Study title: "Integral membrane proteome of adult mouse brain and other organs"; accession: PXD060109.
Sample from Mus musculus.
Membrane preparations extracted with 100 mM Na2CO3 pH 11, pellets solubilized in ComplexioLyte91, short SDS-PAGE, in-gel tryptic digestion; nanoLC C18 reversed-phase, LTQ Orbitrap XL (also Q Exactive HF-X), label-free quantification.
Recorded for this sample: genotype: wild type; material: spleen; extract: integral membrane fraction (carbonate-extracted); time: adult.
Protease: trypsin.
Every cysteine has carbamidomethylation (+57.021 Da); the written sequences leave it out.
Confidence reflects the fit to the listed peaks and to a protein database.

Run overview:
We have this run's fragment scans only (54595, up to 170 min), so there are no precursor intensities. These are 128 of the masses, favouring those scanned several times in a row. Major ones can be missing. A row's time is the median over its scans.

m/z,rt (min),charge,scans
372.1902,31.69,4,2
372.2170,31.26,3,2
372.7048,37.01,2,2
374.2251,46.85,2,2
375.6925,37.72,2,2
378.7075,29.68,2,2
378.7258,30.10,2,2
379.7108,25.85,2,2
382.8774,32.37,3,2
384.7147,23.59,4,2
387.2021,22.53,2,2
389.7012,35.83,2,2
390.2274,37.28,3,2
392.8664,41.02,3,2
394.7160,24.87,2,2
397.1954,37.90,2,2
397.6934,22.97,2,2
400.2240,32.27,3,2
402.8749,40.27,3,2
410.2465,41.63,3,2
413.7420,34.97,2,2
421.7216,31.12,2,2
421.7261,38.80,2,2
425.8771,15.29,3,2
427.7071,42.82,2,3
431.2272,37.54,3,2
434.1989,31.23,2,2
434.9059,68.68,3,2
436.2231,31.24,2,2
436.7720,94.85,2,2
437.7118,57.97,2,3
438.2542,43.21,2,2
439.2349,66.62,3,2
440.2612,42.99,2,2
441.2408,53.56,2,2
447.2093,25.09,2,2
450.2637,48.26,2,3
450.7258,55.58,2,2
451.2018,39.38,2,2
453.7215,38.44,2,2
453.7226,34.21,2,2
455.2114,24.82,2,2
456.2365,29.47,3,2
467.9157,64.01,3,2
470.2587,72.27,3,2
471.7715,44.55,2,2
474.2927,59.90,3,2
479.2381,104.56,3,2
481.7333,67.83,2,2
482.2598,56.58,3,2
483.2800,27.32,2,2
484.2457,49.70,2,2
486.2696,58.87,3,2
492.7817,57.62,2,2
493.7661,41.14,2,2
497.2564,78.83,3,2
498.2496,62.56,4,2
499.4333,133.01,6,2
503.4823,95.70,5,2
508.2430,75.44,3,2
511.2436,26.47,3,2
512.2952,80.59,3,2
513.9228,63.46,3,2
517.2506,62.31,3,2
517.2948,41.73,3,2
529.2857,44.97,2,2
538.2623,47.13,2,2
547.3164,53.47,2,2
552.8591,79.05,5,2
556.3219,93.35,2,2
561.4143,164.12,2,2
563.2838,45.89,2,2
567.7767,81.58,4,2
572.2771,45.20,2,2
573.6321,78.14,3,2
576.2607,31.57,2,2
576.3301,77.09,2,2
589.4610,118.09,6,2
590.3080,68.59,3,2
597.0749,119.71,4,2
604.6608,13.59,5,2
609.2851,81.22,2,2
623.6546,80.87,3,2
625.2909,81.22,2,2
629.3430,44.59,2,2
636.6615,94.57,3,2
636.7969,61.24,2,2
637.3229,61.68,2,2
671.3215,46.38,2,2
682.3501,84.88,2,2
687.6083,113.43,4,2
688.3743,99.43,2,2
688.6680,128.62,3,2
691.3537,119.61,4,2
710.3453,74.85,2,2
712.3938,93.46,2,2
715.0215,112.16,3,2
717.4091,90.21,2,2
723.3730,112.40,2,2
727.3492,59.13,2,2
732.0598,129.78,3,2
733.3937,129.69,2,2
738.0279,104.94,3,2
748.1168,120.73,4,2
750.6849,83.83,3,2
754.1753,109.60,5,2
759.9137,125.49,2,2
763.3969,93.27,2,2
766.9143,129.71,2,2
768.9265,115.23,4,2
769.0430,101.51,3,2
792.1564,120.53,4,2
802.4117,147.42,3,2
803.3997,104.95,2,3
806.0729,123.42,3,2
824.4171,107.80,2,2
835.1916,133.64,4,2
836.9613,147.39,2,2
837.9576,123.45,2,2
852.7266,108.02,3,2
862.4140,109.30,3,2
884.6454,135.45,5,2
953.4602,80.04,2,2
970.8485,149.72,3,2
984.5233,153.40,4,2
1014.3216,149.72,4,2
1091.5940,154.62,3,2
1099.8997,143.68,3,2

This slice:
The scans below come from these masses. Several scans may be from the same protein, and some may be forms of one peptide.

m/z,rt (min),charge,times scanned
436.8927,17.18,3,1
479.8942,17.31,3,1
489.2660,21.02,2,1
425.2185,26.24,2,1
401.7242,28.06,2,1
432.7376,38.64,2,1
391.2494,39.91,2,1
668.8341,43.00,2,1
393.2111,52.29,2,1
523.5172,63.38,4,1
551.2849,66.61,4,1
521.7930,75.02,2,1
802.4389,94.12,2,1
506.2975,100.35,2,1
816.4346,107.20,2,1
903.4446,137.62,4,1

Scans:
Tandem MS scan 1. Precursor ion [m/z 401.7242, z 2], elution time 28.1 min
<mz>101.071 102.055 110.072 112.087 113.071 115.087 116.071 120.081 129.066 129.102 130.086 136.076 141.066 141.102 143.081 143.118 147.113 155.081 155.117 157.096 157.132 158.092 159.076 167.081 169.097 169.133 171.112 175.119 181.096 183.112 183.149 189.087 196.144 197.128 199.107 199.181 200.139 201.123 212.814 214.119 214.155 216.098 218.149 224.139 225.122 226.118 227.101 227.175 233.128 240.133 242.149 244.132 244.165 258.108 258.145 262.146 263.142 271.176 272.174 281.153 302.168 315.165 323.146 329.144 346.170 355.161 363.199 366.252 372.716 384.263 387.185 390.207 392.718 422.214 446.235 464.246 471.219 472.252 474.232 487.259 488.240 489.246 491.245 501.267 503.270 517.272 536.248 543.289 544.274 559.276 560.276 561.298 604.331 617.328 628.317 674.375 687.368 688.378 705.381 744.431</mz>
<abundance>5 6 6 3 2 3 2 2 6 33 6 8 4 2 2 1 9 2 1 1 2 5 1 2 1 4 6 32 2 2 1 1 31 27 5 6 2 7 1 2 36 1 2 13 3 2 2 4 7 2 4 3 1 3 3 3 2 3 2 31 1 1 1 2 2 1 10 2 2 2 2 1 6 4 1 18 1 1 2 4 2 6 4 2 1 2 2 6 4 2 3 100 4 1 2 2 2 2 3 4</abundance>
Suggested sequence: QLPTTSR (confidence 99%)
From: Isoform SERCA3B of Sarcoplasmic/endoplasmic reticulum calcium ATPase 3 (Atp2a3, Q64518-1) (or a close relative)
Fragment annotation: 101.071 (a1+); 112.087 (Imm-R-NH3); 158.092 (y1-NH3+); 171.112 (internal PT-CO); 175.119 (y1+); 181.096 (internal PT-H2O); 189.087 (internal TS); 199.107 (internal PT); 214.155 (a2+); 224.139 (b2-H2O+); 225.122 (b2-NH3+); 242.149 (b2+); 281.153 (y5++); 346.170 (y3-NH3+); 363.199 (y3+); 387.185 (internal PTTS); 392.718 (precursor-H2O++); 446.235 (y4-H2O+); 464.246 (y4+); 543.289 (y5-H2O+); 544.274 (y5-NH3+); 561.298 (y5+)

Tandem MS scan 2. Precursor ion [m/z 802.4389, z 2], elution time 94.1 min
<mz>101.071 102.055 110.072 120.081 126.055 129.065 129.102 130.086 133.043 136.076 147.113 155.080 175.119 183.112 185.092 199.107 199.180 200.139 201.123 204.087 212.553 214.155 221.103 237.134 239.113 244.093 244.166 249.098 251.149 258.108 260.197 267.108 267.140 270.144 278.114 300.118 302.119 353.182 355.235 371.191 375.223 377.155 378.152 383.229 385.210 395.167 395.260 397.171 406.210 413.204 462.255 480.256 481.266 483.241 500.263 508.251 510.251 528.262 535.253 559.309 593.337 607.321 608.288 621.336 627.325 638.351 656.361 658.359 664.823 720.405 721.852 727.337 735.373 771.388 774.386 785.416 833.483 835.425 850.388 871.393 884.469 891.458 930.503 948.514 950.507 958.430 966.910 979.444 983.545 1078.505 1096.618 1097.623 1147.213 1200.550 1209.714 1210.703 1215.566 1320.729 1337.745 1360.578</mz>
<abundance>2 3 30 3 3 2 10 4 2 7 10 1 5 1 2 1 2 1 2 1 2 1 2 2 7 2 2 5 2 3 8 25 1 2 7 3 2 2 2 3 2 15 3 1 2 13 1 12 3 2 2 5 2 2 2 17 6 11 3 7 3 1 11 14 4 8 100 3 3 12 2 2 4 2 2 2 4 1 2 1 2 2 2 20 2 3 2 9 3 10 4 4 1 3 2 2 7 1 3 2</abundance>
Suggested sequence: HEQILVLDPPSDLK (confidence 99%)
From: Vesicle-associated membrane protein-associated protein A (Vapa, Q9WV55)
Fragment annotation: 101.071 (Imm-Q); 102.055 (Imm-E); 110.072 (Imm-H); 129.102 (y1-H2O+); 130.086 (y1-NH3+); 147.113 (y1+); 185.092 (internal PS); 239.113 (a2+); 249.098 (b2-H2O+); 258.108 (internal EQ); 260.197 (y2+); 267.108 (b2+); 300.118 (internal PSD); 353.182 (internal EQI-H2O); 355.235 (internal QIL); 371.191 (internal EQI); 375.223 (y3+); 377.155 (b3-H2O+); 395.167 (b3+); 397.171 (internal DPPS); 413.204 (internal PSDL); 462.255 (y4+); 480.256 (a4+); 508.251 (b4+); 510.251 (internal PPSDL); 559.309 (y5+); 593.337 (a5+); 621.336 (b5+); 638.351 (y6-H2O+); 656.361 (y6+); 720.405 (b6+); 771.388 (y7+); 833.483 (b7+); 884.469 (y8+); 930.503 (b8-H2O+); 948.514 (b8+); 983.545 (y9+); 1096.618 (y10+); 1097.623 (y10+ isotope); 1209.714 (y11+); 1320.729 (y12-NH3+)

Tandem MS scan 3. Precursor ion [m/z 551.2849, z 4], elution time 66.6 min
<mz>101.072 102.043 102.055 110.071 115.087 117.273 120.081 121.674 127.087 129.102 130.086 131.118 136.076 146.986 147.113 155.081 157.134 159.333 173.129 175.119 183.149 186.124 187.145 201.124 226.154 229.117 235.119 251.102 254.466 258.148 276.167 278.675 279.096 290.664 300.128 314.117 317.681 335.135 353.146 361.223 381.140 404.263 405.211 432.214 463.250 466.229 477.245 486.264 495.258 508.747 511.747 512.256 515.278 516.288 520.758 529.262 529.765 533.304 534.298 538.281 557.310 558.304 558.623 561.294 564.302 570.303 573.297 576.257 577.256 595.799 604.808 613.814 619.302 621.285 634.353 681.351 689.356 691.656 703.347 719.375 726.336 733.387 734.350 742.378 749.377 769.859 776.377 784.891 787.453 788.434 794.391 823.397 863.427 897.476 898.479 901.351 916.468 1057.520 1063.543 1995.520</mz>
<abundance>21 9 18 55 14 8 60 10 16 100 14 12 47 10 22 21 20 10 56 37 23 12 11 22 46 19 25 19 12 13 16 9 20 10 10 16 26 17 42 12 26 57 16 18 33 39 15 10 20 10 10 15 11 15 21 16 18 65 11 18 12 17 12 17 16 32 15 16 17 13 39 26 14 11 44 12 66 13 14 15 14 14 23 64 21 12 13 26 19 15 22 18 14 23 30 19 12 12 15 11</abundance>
Suggested sequence: (-17.03)-QDGPLPKPHSVSLNDTETRK (confidence 99%)
From: Vesicle-associated membrane protein-associated protein A (Vapa, Q9WV55)
Fragment annotation: 101.072 (Imm-Q); 102.055 (Imm-E); 110.071 (Imm-H); 129.102 (y1-H2O+); 130.086 (y1-NH3+); 147.113 (y1+); 258.148 (y4-H2O++); 317.681 (y5++); 353.146 (a4+); 381.140 (b4+); 404.263 (y3+); 432.214 (y7++); 477.245 (b9++); 495.258 (y13+++); 511.747 (b10-H2O++); 512.256 (b10-NH3++); 516.288 (y4-NH3+); 520.758 (b10++); 533.304 (y4+); 561.294 (b11-H2O++); 570.303 (b11++); 573.297 (y10-NH3++); 604.808 (b12-H2O++); 613.814 (b12++); 634.353 (y5+); 719.375 (b7+); 733.387 (y13-H2O++); 742.378 (y13++); 749.377 (y6+); 776.377 (b15-NH3++); 784.891 (b15++); 863.427 (y7+); 1063.543 (y9+)

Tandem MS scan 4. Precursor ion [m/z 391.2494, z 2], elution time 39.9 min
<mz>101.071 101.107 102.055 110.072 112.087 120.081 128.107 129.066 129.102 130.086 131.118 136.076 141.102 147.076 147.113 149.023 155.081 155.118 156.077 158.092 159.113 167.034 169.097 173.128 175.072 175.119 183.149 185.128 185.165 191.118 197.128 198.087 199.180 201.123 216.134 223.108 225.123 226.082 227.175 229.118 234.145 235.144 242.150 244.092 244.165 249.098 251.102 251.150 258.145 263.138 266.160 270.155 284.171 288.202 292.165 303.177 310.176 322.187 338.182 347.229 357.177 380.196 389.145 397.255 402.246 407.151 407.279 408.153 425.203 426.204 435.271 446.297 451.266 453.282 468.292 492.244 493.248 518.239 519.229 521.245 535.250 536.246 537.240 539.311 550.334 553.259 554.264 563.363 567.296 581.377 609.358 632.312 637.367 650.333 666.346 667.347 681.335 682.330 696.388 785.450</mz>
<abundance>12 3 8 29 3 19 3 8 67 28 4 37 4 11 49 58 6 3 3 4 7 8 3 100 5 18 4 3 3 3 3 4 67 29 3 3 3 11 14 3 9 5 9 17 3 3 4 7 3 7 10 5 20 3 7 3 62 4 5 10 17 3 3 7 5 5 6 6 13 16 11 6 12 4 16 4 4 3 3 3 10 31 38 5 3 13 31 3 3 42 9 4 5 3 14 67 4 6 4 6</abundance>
Suggested sequence: TVIALHK (confidence 99%)
From: C-X-C chemokine receptor type 5 (Cxcr5, Q04683)
Fragment annotation: 101.107 (Imm-K); 110.072 (Imm-H); 129.102 (y1-H2O+); 130.086 (y1-NH3+); 147.113 (y1+); 173.128 (a2+); 201.123 (b2+); 266.160 (y2-H2O+); 284.171 (y2+); 322.187 (internal ALH); 397.255 (y3+); 435.271 (internal IALH); 451.266 (y4-NH3+); 468.292 (y4+); 581.377 (y5+)

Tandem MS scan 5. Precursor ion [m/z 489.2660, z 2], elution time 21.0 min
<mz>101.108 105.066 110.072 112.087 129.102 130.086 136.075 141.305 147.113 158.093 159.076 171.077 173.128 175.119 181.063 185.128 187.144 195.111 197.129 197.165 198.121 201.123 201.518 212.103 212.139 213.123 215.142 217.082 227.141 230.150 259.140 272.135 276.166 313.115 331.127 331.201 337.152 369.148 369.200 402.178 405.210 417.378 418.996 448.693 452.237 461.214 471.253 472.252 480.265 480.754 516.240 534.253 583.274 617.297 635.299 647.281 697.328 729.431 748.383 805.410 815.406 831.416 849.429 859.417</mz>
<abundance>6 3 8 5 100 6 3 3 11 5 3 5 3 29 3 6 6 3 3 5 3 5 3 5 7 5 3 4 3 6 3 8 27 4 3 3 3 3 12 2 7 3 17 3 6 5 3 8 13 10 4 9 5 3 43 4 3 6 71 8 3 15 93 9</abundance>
Suggested sequence: KTLTEETR (confidence 99%)
From: ATPase family AAA domain-containing protein 3A (Atad3a, Q925I1)
Fragment annotation: 101.108 (a1+); 112.087 (Imm-R-NH3); 158.093 (y1-NH3+); 175.119 (y1+); 212.139 (b2-H2O+); 213.123 (b2-NH3+); 230.150 (b2+); 259.140 (y2-NH3+); 276.166 (y2+); 405.210 (y3+); 480.265 (precursor-H2O++); 480.754 (precursor-NH3++); 516.240 (y4-H2O+); 534.253 (y4+); 635.299 (y5+); 748.383 (y6+); 831.416 (y7-H2O+); 849.429 (y7+)

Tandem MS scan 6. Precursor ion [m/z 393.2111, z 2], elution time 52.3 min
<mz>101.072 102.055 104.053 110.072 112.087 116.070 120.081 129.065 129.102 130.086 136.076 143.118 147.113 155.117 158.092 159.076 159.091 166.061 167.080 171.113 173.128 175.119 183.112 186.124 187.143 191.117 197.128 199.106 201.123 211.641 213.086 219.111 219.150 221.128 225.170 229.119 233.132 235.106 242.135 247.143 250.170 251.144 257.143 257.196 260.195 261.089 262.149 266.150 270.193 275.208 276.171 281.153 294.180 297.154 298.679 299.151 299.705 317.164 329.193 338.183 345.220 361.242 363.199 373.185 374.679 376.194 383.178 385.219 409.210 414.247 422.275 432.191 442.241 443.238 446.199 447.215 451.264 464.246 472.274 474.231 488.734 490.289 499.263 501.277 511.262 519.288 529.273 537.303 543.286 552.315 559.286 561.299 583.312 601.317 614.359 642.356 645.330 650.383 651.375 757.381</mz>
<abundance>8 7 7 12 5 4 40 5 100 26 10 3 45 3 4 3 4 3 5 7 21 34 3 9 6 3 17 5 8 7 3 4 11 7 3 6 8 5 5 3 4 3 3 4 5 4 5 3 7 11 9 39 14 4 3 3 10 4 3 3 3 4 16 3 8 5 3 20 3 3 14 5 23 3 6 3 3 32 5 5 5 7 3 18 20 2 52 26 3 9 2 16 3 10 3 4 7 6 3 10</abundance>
Against scan 1, this peptide measures about 17.03 Da lighter. Shared peaks include scan 1's y1+, y3+, y4+, y5+ and y5++.
Suggested sequence: (-17.03)-QLPTTSR (confidence 98%)
From: Isoform SERCA3B of Sarcoplasmic/endoplasmic reticulum calcium ATPase 3 (Atp2a3, Q64518-1) (or a close relative)
Fragment annotation: 101.072 (Imm-Q); 112.087 (Imm-R-NH3); 158.092 (y1-NH3+); 175.119 (y1+); 197.128 (a2+); 262.149 (y2+); 281.153 (y5++); 294.180 (a3+); 363.199 (y3+); 447.215 (y4-NH3+); 464.246 (y4+); 543.286 (y5-H2O+); 561.299 (y5+)

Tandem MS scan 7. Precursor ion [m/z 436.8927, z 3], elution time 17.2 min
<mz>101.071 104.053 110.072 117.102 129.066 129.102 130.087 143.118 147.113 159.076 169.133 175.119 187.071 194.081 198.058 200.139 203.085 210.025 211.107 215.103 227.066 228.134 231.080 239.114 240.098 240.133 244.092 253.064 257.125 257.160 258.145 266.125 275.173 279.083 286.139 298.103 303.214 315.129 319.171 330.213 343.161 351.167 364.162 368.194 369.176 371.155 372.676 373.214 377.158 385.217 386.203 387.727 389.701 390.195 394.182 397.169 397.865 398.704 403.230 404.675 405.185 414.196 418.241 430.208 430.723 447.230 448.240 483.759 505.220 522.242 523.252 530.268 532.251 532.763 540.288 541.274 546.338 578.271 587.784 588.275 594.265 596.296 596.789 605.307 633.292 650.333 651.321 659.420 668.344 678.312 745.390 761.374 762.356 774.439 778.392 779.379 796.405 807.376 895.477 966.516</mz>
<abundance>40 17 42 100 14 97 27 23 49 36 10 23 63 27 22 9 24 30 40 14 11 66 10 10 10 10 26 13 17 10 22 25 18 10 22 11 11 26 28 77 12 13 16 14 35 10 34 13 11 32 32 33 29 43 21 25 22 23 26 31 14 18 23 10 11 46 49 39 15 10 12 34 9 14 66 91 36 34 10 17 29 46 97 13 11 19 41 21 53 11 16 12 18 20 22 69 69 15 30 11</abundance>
Suggested sequence: VQDAVQQHQQK (confidence 99%)
From: ATPase family AAA domain-containing protein 3A (Atad3a, Q925I1)
Fragment annotation: 101.071 (Imm-Q); 110.072 (Imm-H); 129.102 (y1-H2O+); 130.087 (y1-NH3+); 147.113 (y1+); 159.076 (internal DA-CO); 187.071 (internal DA); 200.139 (a2+); 211.107 (b2-NH3+); 228.134 (b2+); 244.092 (internal QD); 257.125 (internal QQ); 257.160 (y2-H2O+); 258.145 (y2-NH3+); 266.125 (internal QH); 275.173 (y2+); 286.139 (internal DAV); 315.129 (internal QDA); 343.161 (b3+); 385.217 (y3-H2O+); 386.203 (y3-NH3+); 390.195 (y6-NH3++); 394.182 (internal QQH); 397.169 (b4-NH3+); 398.704 (y6++); 403.230 (y3+); 414.196 (b4+); 448.240 (y7++); 483.759 (y8++); 522.242 (internal QQHQ); 532.763 (y9-NH3++); 540.288 (y4+); 541.274 (y9++); 596.296 (y10-H2O++); 596.789 (y10-NH3++); 605.307 (y10++); 651.321 (y5-NH3+); 668.344 (y5+); 779.379 (y6-NH3+); 796.405 (y6+); 895.477 (y7+); 966.516 (y8+)

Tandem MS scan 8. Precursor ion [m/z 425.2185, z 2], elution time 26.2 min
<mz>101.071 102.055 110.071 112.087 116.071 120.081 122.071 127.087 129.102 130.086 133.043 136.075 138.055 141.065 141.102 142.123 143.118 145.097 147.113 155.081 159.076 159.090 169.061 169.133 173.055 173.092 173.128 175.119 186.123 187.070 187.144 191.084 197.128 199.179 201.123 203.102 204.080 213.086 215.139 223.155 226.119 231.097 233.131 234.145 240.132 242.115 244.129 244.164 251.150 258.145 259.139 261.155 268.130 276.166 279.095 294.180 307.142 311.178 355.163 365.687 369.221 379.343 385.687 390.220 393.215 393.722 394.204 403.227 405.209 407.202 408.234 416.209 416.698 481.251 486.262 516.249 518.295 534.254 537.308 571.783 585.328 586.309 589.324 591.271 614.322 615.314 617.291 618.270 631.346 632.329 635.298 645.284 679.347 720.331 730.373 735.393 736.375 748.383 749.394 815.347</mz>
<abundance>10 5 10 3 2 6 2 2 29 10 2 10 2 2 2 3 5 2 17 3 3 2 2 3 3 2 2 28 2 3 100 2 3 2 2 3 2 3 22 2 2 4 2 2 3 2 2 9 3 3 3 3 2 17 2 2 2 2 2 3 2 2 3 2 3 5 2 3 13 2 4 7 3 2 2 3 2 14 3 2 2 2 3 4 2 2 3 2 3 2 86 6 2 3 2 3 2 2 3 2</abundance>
Relative to scan 5, this peptide measures about 128.10 Da lighter. Recurring here: scan 5's y1+, y2+, y3+, y4+, y5+ and y6+.
Suggested sequence: TLTEETR (confidence 99%)
From: ATPase family AAA domain-containing protein 3A (Atad3a, Q925I1)
Fragment annotation: 102.055 (Imm-E); 112.087 (Imm-R-NH3); 175.119 (y1+); 187.144 (a2+); 197.128 (b2-H2O+); 203.102 (internal TE-CO); 213.086 (internal TE-H2O); 215.139 (b2+); 231.097 (internal TE); 259.139 (y2-NH3+); 276.166 (y2+); 365.687 (y6-H2O++); 405.209 (y3+); 416.209 (precursor-H2O++); 534.254 (y4+); 617.291 (y5-H2O+); 618.270 (y5-NH3+); 635.298 (y5+); 730.373 (y6-H2O+); 748.383 (y6+)

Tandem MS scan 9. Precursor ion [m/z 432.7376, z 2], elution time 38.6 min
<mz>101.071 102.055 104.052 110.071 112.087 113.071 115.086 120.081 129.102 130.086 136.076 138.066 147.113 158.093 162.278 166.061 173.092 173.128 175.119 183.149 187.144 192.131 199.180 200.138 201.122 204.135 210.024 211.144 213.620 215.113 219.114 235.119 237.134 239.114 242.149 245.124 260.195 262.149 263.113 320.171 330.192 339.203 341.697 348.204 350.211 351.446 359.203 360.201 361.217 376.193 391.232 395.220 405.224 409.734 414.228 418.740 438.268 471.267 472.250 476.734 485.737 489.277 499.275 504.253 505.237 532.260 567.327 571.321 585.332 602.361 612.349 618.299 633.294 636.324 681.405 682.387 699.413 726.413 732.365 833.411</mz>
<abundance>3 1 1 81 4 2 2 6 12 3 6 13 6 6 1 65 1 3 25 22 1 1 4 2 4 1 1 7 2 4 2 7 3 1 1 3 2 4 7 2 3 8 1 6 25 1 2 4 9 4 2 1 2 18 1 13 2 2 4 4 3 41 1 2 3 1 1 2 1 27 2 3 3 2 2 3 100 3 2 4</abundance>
Suggested sequence: (+27.99)-HPIQVSR (confidence 90%)
From: ATPase family AAA domain-containing protein 3A (Atad3a, Q925I1)
Fragment annotation: 101.071 (Imm-Q); 110.071 (Imm-H); 112.087 (Imm-R-NH3); 138.066 (a1+); 158.093 (y1-NH3+); 166.061 (b1+); 175.119 (y1+); 183.149 (internal PI-CO); 211.144 (internal PI); 235.119 (a2+); 242.149 (internal IQ); 245.124 (y2-NH3+); 262.149 (y2+); 263.113 (b2+); 339.203 (internal PIQ); 341.697 (y6-NH3++); 348.204 (a3+); 350.211 (y6++); 361.217 (y3+); 376.193 (b3+); 438.268 (internal PIQV); 471.267 (y4-H2O+); 472.250 (y4-NH3+); 489.277 (y4+); 504.253 (b4+); 585.332 (y5-NH3+); 602.361 (y5+); 681.405 (y6-H2O+); 682.387 (y6-NH3+); 699.413 (y6+)

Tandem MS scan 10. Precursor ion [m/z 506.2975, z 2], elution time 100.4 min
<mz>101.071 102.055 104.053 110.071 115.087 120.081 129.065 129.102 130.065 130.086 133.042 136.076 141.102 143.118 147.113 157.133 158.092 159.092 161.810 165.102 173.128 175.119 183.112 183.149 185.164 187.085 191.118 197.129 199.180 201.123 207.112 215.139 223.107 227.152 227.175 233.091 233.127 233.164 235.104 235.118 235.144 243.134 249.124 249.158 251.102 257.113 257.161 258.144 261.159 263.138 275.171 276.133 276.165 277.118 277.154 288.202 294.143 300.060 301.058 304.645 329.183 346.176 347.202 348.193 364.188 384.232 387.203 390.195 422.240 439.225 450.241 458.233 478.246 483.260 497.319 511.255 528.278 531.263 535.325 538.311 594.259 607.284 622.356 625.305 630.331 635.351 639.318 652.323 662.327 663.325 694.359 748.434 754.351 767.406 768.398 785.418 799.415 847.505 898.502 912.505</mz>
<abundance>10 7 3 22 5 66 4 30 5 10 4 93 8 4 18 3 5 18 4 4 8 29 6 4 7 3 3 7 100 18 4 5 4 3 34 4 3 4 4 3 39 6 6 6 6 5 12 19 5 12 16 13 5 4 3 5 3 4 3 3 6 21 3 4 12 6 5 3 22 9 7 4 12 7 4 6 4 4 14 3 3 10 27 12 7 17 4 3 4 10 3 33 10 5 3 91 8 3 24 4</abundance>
Suggested sequence: ILYSLFQK (confidence 99%)
From: Gamma-parvin (Parvg, Q9ERD8)
Fragment annotation: 101.071 (Imm-Q); 120.081 (Imm-F); 129.102 (y1-H2O+); 130.086 (y1-NH3+); 136.076 (Imm-Y); 147.113 (y1+); 173.128 (internal SL-CO); 183.112 (internal SL-H2O); 199.180 (a2+); 201.123 (internal SL); 223.107 (internal YS-CO); 227.175 (b2+); 233.091 (internal YS-H2O); 233.164 (internal LF-CO); 249.158 (internal LY-CO); 251.102 (internal YS); 257.161 (y2-H2O+); 258.144 (y2-NH3+); 261.159 (internal LF); 275.171 (y2+); 276.133 (internal FQ); 277.154 (internal LY); 346.176 (internal LYS-H2O); 348.193 (internal SLF); 364.188 (internal LYS); 422.240 (y3+); 511.255 (internal YSLF); 535.325 (y4+); 622.356 (y5+); 767.406 (y6-H2O+); 768.398 (y6-NH3+); 785.418 (y6+); 898.502 (y7+)

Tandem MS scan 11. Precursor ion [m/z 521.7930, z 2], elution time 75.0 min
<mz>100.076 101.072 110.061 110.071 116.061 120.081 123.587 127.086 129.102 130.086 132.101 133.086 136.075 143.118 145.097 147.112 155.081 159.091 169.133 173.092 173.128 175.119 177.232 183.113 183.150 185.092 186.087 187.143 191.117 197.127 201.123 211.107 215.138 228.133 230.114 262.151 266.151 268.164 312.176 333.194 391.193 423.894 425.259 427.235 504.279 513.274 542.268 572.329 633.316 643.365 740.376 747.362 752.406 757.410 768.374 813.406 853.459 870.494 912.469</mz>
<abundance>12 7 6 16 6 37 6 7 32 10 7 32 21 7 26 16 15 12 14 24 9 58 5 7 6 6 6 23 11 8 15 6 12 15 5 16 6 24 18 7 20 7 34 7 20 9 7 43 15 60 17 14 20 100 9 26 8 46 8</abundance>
Suggested sequence: ATLNAFLHR (confidence 99%)
From: ATPase family AAA domain-containing protein 3A (Atad3a, Q925I1)
Fragment annotation: 110.071 (Imm-H); 120.081 (Imm-F); 145.097 (a2+); 155.081 (b2-H2O+); 173.092 (b2+); 175.119 (y1+); 186.087 (internal NA); 187.143 (internal TL-CO); 197.127 (internal TL-H2O); 215.138 (internal TL); 228.133 (internal LN); 268.164 (b3-H2O+); 312.176 (y2+); 425.259 (y3+); 427.235 (y7-NH3++); 513.274 (precursor-NH3++); 572.329 (y4+); 643.365 (y5+); 740.376 (y6-NH3+); 757.410 (y6+); 853.459 (y7-NH3+); 870.494 (y7+)

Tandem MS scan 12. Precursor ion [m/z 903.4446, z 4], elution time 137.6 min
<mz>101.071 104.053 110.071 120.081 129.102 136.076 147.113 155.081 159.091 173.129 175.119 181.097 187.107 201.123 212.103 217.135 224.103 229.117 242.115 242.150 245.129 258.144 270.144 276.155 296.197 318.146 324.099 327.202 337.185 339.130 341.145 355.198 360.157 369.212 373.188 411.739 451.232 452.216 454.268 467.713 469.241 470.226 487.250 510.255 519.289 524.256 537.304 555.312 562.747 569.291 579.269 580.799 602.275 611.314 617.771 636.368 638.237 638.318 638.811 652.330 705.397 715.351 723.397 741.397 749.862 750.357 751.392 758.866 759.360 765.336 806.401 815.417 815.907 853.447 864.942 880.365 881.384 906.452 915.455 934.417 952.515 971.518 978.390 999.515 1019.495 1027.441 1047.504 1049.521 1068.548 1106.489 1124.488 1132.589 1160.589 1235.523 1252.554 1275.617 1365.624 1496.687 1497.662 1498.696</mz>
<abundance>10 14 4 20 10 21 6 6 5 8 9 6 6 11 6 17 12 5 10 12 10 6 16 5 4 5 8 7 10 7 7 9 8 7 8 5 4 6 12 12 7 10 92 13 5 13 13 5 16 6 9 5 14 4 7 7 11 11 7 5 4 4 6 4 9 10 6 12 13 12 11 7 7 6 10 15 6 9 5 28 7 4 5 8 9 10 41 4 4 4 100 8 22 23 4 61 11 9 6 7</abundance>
Suggested sequence: YCVRPNSGIIDPGSIVTVSVMLQPFDYDPNEK (confidence 99%)
From: Vesicle-associated membrane protein-associated protein A (Vapa, Q9WV55)
Fragment annotation: 101.071 (Imm-Q); 104.053 (Imm-M); 120.081 (Imm-F); 129.102 (y1-H2O+); 136.076 (Imm-Y); 147.113 (y1+); 155.081 (internal PG); 173.129 (internal SI-CO); 187.107 (internal VS); 201.123 (internal SI); 212.103 (internal PN); 217.135 (internal ML-CO); 224.103 (internal PGS-H2O); 229.117 (internal ID); 242.115 (internal PGS); 242.150 (internal LQ); 245.129 (internal ML); 258.144 (y2-H2O+); 276.155 (y2+); 318.146 (internal SVM); 324.099 (b2+); 341.145 (internal PNE); 355.198 (internal PGSI); 360.157 (internal PFD); 373.188 (internal MLQ); 454.268 (internal PGSIV); 467.713 (b8++); 469.241 (y4-H2O+); 470.226 (y4-NH3+); 487.250 (y4+); 524.256 (b9++); 555.312 (internal PGSIVT); 562.747 (y9++); 579.269 (b4+); 580.799 (b10++); 602.275 (y5+); 617.771 (y10-H2O++); 638.318 (b11++); 715.351 (b13++); 749.862 (b14-H2O++); 750.357 (b14-NH3++); 758.866 (b14++); 765.336 (y6+); 806.401 (b15-H2O++); 815.417 (b15++); 864.942 (b16++); 880.365 (y7+); 906.452 (b17-H2O++); 915.455 (b17++); 934.417 (b8+); 999.515 (b19-H2O++); 1027.441 (y8+); 1047.504 (b9+); 1049.521 (b20-NH3++); 1106.489 (y9-H2O+); 1124.488 (y9+); 1132.589 (a10+); 1160.589 (b10+); 1235.523 (y10-NH3+); 1252.554 (y10+); 1275.617 (b11+); 1365.624 (y11+); 1496.687 (y12+); 1498.696 (b14-H2O+)

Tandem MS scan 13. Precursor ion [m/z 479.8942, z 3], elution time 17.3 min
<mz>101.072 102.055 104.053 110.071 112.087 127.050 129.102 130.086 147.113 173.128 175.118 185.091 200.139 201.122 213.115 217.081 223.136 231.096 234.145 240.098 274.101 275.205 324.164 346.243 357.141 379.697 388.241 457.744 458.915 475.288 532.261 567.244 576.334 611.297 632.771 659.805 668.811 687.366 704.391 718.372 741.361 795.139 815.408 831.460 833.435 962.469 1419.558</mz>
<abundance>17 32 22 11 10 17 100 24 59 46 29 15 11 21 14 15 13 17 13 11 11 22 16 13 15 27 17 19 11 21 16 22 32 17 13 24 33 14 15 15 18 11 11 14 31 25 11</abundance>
Suggested sequence: TN(+0.98)GTTEEQTEAKK (confidence 99%)
From: Cell growth-regulating nucleolar protein (Lyar, Q08288)
Fragment annotation: 101.072 (Imm-Q); 102.055 (Imm-E); 129.102 (y1-H2O+); 130.086 (y1-NH3+); 147.113 (y1+); 217.081 (b2+); 274.101 (b3+); 275.205 (y2+); 346.243 (y3+); 357.141 (b4-H2O+); 475.288 (y4+); 532.261 (y9++); 576.334 (y5+); 611.297 (y11++); 659.805 (y12-H2O++); 668.811 (y12++); 687.366 (y6-NH3+); 704.391 (y6+); 833.435 (y7+); 962.469 (y8+)

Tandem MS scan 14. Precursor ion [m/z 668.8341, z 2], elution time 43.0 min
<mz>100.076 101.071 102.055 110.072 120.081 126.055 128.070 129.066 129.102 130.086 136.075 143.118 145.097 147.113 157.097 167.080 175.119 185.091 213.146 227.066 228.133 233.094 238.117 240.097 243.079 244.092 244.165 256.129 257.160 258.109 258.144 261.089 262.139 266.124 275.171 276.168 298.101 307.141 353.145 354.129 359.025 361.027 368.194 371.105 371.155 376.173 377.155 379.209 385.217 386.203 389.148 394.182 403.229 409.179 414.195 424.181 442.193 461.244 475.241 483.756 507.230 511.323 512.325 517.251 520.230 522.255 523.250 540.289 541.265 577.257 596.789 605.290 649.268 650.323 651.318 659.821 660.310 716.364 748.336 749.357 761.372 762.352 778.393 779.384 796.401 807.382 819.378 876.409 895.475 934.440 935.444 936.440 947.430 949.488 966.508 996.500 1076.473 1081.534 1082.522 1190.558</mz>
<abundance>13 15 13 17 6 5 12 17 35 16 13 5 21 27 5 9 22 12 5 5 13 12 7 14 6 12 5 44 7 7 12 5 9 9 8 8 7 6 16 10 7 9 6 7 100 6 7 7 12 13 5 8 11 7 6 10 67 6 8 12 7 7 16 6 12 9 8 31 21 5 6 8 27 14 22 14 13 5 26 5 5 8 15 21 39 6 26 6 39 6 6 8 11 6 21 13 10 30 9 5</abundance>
Relative to scan 7, this peptide measures about 28.00 Da heavier. The peaks in common include that scan's y1+, y2+, y3+, y4+, y6+, y7+, y8+ and y8++. Moved by the same mass: scan 7's b2+ to 256.129, b3+ to 371.155, b4+ to 442.193.
Suggested sequence: (+27.99)-VQDAVQQHQQK (confidence 85%)
From: ATPase family AAA domain-containing protein 3A (Atad3a, Q925I1)
Fragment annotation: 100.076 (a1+); 101.071 (Imm-Q); 110.072 (Imm-H); 128.070 (b1+); 129.102 (y1-H2O+); 130.086 (y1-NH3+); 147.113 (y1+); 228.133 (a2+); 238.117 (b2-H2O+); 244.092 (internal QD); 256.129 (b2+); 257.160 (y2-H2O+); 258.144 (y2-NH3+); 266.124 (internal QH); 275.171 (y2+); 353.145 (b3-H2O+); 354.129 (b3-NH3+); 371.155 (b3+); 385.217 (y3-H2O+); 386.203 (y3-NH3+); 394.182 (internal QQH); 403.229 (y3+); 414.195 (a4+); 424.181 (b4-H2O+); 442.193 (b4+); 475.241 (y8-NH3++); 483.756 (y8++); 523.250 (b5-H2O+); 540.289 (y4+); 541.265 (b5+); 596.789 (y10-NH3++); 659.821 (precursor-H2O++); 779.384 (y6-NH3+); 796.401 (y6+); 895.475 (y7+); 934.440 (b8+); 935.444 (b8+ isotope); 949.488 (y8-NH3+); 966.508 (y8+); 1081.534 (y9+); 1190.558 (b10+)

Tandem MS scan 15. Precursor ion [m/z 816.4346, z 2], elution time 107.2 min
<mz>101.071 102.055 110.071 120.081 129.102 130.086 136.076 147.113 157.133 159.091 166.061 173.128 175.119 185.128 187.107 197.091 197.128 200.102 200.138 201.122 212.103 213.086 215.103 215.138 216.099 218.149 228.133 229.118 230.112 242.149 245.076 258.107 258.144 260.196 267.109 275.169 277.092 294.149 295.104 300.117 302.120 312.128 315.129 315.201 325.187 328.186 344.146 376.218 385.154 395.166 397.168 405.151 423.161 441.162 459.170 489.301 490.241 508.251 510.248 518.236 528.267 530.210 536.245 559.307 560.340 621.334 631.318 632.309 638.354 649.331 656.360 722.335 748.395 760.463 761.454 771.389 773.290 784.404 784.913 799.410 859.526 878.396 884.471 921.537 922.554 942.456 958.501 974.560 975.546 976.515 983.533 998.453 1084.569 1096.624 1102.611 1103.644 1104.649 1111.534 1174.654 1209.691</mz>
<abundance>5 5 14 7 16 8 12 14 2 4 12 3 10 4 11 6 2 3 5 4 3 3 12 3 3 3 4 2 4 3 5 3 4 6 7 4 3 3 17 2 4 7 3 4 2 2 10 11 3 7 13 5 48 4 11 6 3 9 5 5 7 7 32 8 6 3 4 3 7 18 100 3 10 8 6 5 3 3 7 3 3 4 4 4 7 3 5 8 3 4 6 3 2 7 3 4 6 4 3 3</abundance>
Compared with scan 2, the neutral mass is about 27.99 Da heavier. Recurring here: that scan's y1+, y2+, y5+, y6+, y7+, y8+, y9+ and y10+. Shifted by that mass: scan 2's b2+ to 295.104, b3+ to 423.161, b4+ to 536.245, b5+ to 649.331, b6+ to 748.395.
Suggested sequence: (+27.99)-HEQILVLDPPSDLK (confidence 90%)
From: Vesicle-associated membrane protein-associated protein A (Vapa, Q9WV55)
Fragment annotation: 101.071 (Imm-Q); 102.055 (Imm-E); 110.071 (Imm-H); 129.102 (y1-H2O+); 130.086 (y1-NH3+); 147.113 (y1+); 166.061 (b1+); 201.122 (internal LD-CO); 213.086 (internal DP); 229.118 (internal LD); 230.112 (internal EQ-CO); 242.149 (internal QI); 258.107 (internal EQ); 260.196 (y2+); 267.109 (a2+); 277.092 (b2-H2O+); 295.104 (b2+); 300.117 (internal PSD); 328.186 (internal VLD); 395.166 (a3+); 397.168 (internal DPPS); 405.151 (b3-H2O+); 423.161 (b3+); 508.251 (a4+); 518.236 (b4-H2O+); 536.245 (b4+); 559.307 (y5+); 621.334 (a5+); 631.318 (b5-H2O+); 632.309 (b5-NH3+); 638.354 (y6-H2O+); 649.331 (b5+); 656.360 (y6+); 748.395 (b6+); 771.389 (y7+); 884.471 (y8+); 958.501 (b8-H2O+); 976.515 (b8+); 983.533 (y9+); 1096.624 (y10+)

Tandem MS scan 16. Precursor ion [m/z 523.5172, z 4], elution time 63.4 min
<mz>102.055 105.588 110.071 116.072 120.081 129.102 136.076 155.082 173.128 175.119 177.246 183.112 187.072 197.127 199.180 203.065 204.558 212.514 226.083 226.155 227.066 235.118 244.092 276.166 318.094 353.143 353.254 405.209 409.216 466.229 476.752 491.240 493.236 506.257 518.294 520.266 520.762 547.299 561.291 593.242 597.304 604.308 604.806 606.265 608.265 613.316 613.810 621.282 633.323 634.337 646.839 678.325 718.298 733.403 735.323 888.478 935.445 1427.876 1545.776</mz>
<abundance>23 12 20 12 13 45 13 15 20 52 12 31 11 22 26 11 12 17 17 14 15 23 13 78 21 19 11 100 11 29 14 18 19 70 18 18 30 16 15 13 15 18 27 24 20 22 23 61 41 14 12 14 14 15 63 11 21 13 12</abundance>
Suggested sequence: QDGPLPKPHSVSLNDTETR (confidence 99%)
From: Vesicle-associated membrane protein-associated protein A (Vapa, Q9WV55)
Fragment annotation: 102.055 (Imm-E); 110.071 (Imm-H); 155.082 (internal GP); 175.119 (y1+); 226.083 (b2-H2O+); 226.155 (internal PK); 227.066 (b2-NH3+); 235.118 (internal PH); 244.092 (b2+); 276.166 (y2+); 405.209 (y3+); 476.752 (b9-H2O++); 493.236 (b5-H2O+); 506.257 (y4+); 520.266 (b10-H2O++); 520.762 (b10-NH3++); 547.299 (internal PKPHS); 613.316 (b12-H2O++); 613.810 (b12-NH3++); 621.282 (y5+); 678.325 (y12++); 718.298 (y6-NH3+); 735.323 (y6+); 935.445 (y8+)

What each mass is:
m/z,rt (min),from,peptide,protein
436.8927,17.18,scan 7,VQDAVQQHQQK,Atad3a
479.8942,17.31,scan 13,TN(+0.98)GTTEEQTEAKK,Lyar
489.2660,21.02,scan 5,KTLTEETR,Atad3a
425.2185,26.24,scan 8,TLTEETR,Atad3a
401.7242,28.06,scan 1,QLPTTSR,Atp2a3 (or a close relative)
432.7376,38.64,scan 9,(+27.99)-HPIQVSR,Atad3a
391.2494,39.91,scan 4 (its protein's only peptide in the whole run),TVIALHK,Cxcr5 (rests on one peptide)
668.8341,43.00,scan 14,(+27.99)-VQDAVQQHQQK,Atad3a
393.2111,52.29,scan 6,(-17.03)-QLPTTSR,Atp2a3 (or a close relative)
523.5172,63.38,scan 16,QDGPLPKPHSVSLNDTETR,Vapa
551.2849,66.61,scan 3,(-17.03)-QDGPLPKPHSVSLNDTETRK,Vapa
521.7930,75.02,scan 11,ATLNAFLHR,Atad3a
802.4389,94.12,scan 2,HEQILVLDPPSDLK,Vapa
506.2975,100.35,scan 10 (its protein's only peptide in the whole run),ILYSLFQK,Parvg (rests on one peptide)
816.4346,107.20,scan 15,(+27.99)-HEQILVLDPPSDLK,Vapa
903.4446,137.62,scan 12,YCVRPNSGIIDPGSIVTVSVMLQPFDYDPNEK,Vapa

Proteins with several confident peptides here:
- Scans 2, 3, 12, 15 and 16: 4 peptides of Vesicle-associated membrane protein-associated protein A (Vapa, Q9WV55). These scans cover residues 11-24, 59-90 and 155-174 of its 249 residues.
- Scans 5, 7, 8, 9, 11 and 14: 5 peptides of ATPase family AAA domain-containing protein 3A (Atad3a, Q925I1). These scans cover residues 116-123, 298-304, 430-438 and 557-567 of its 591 residues.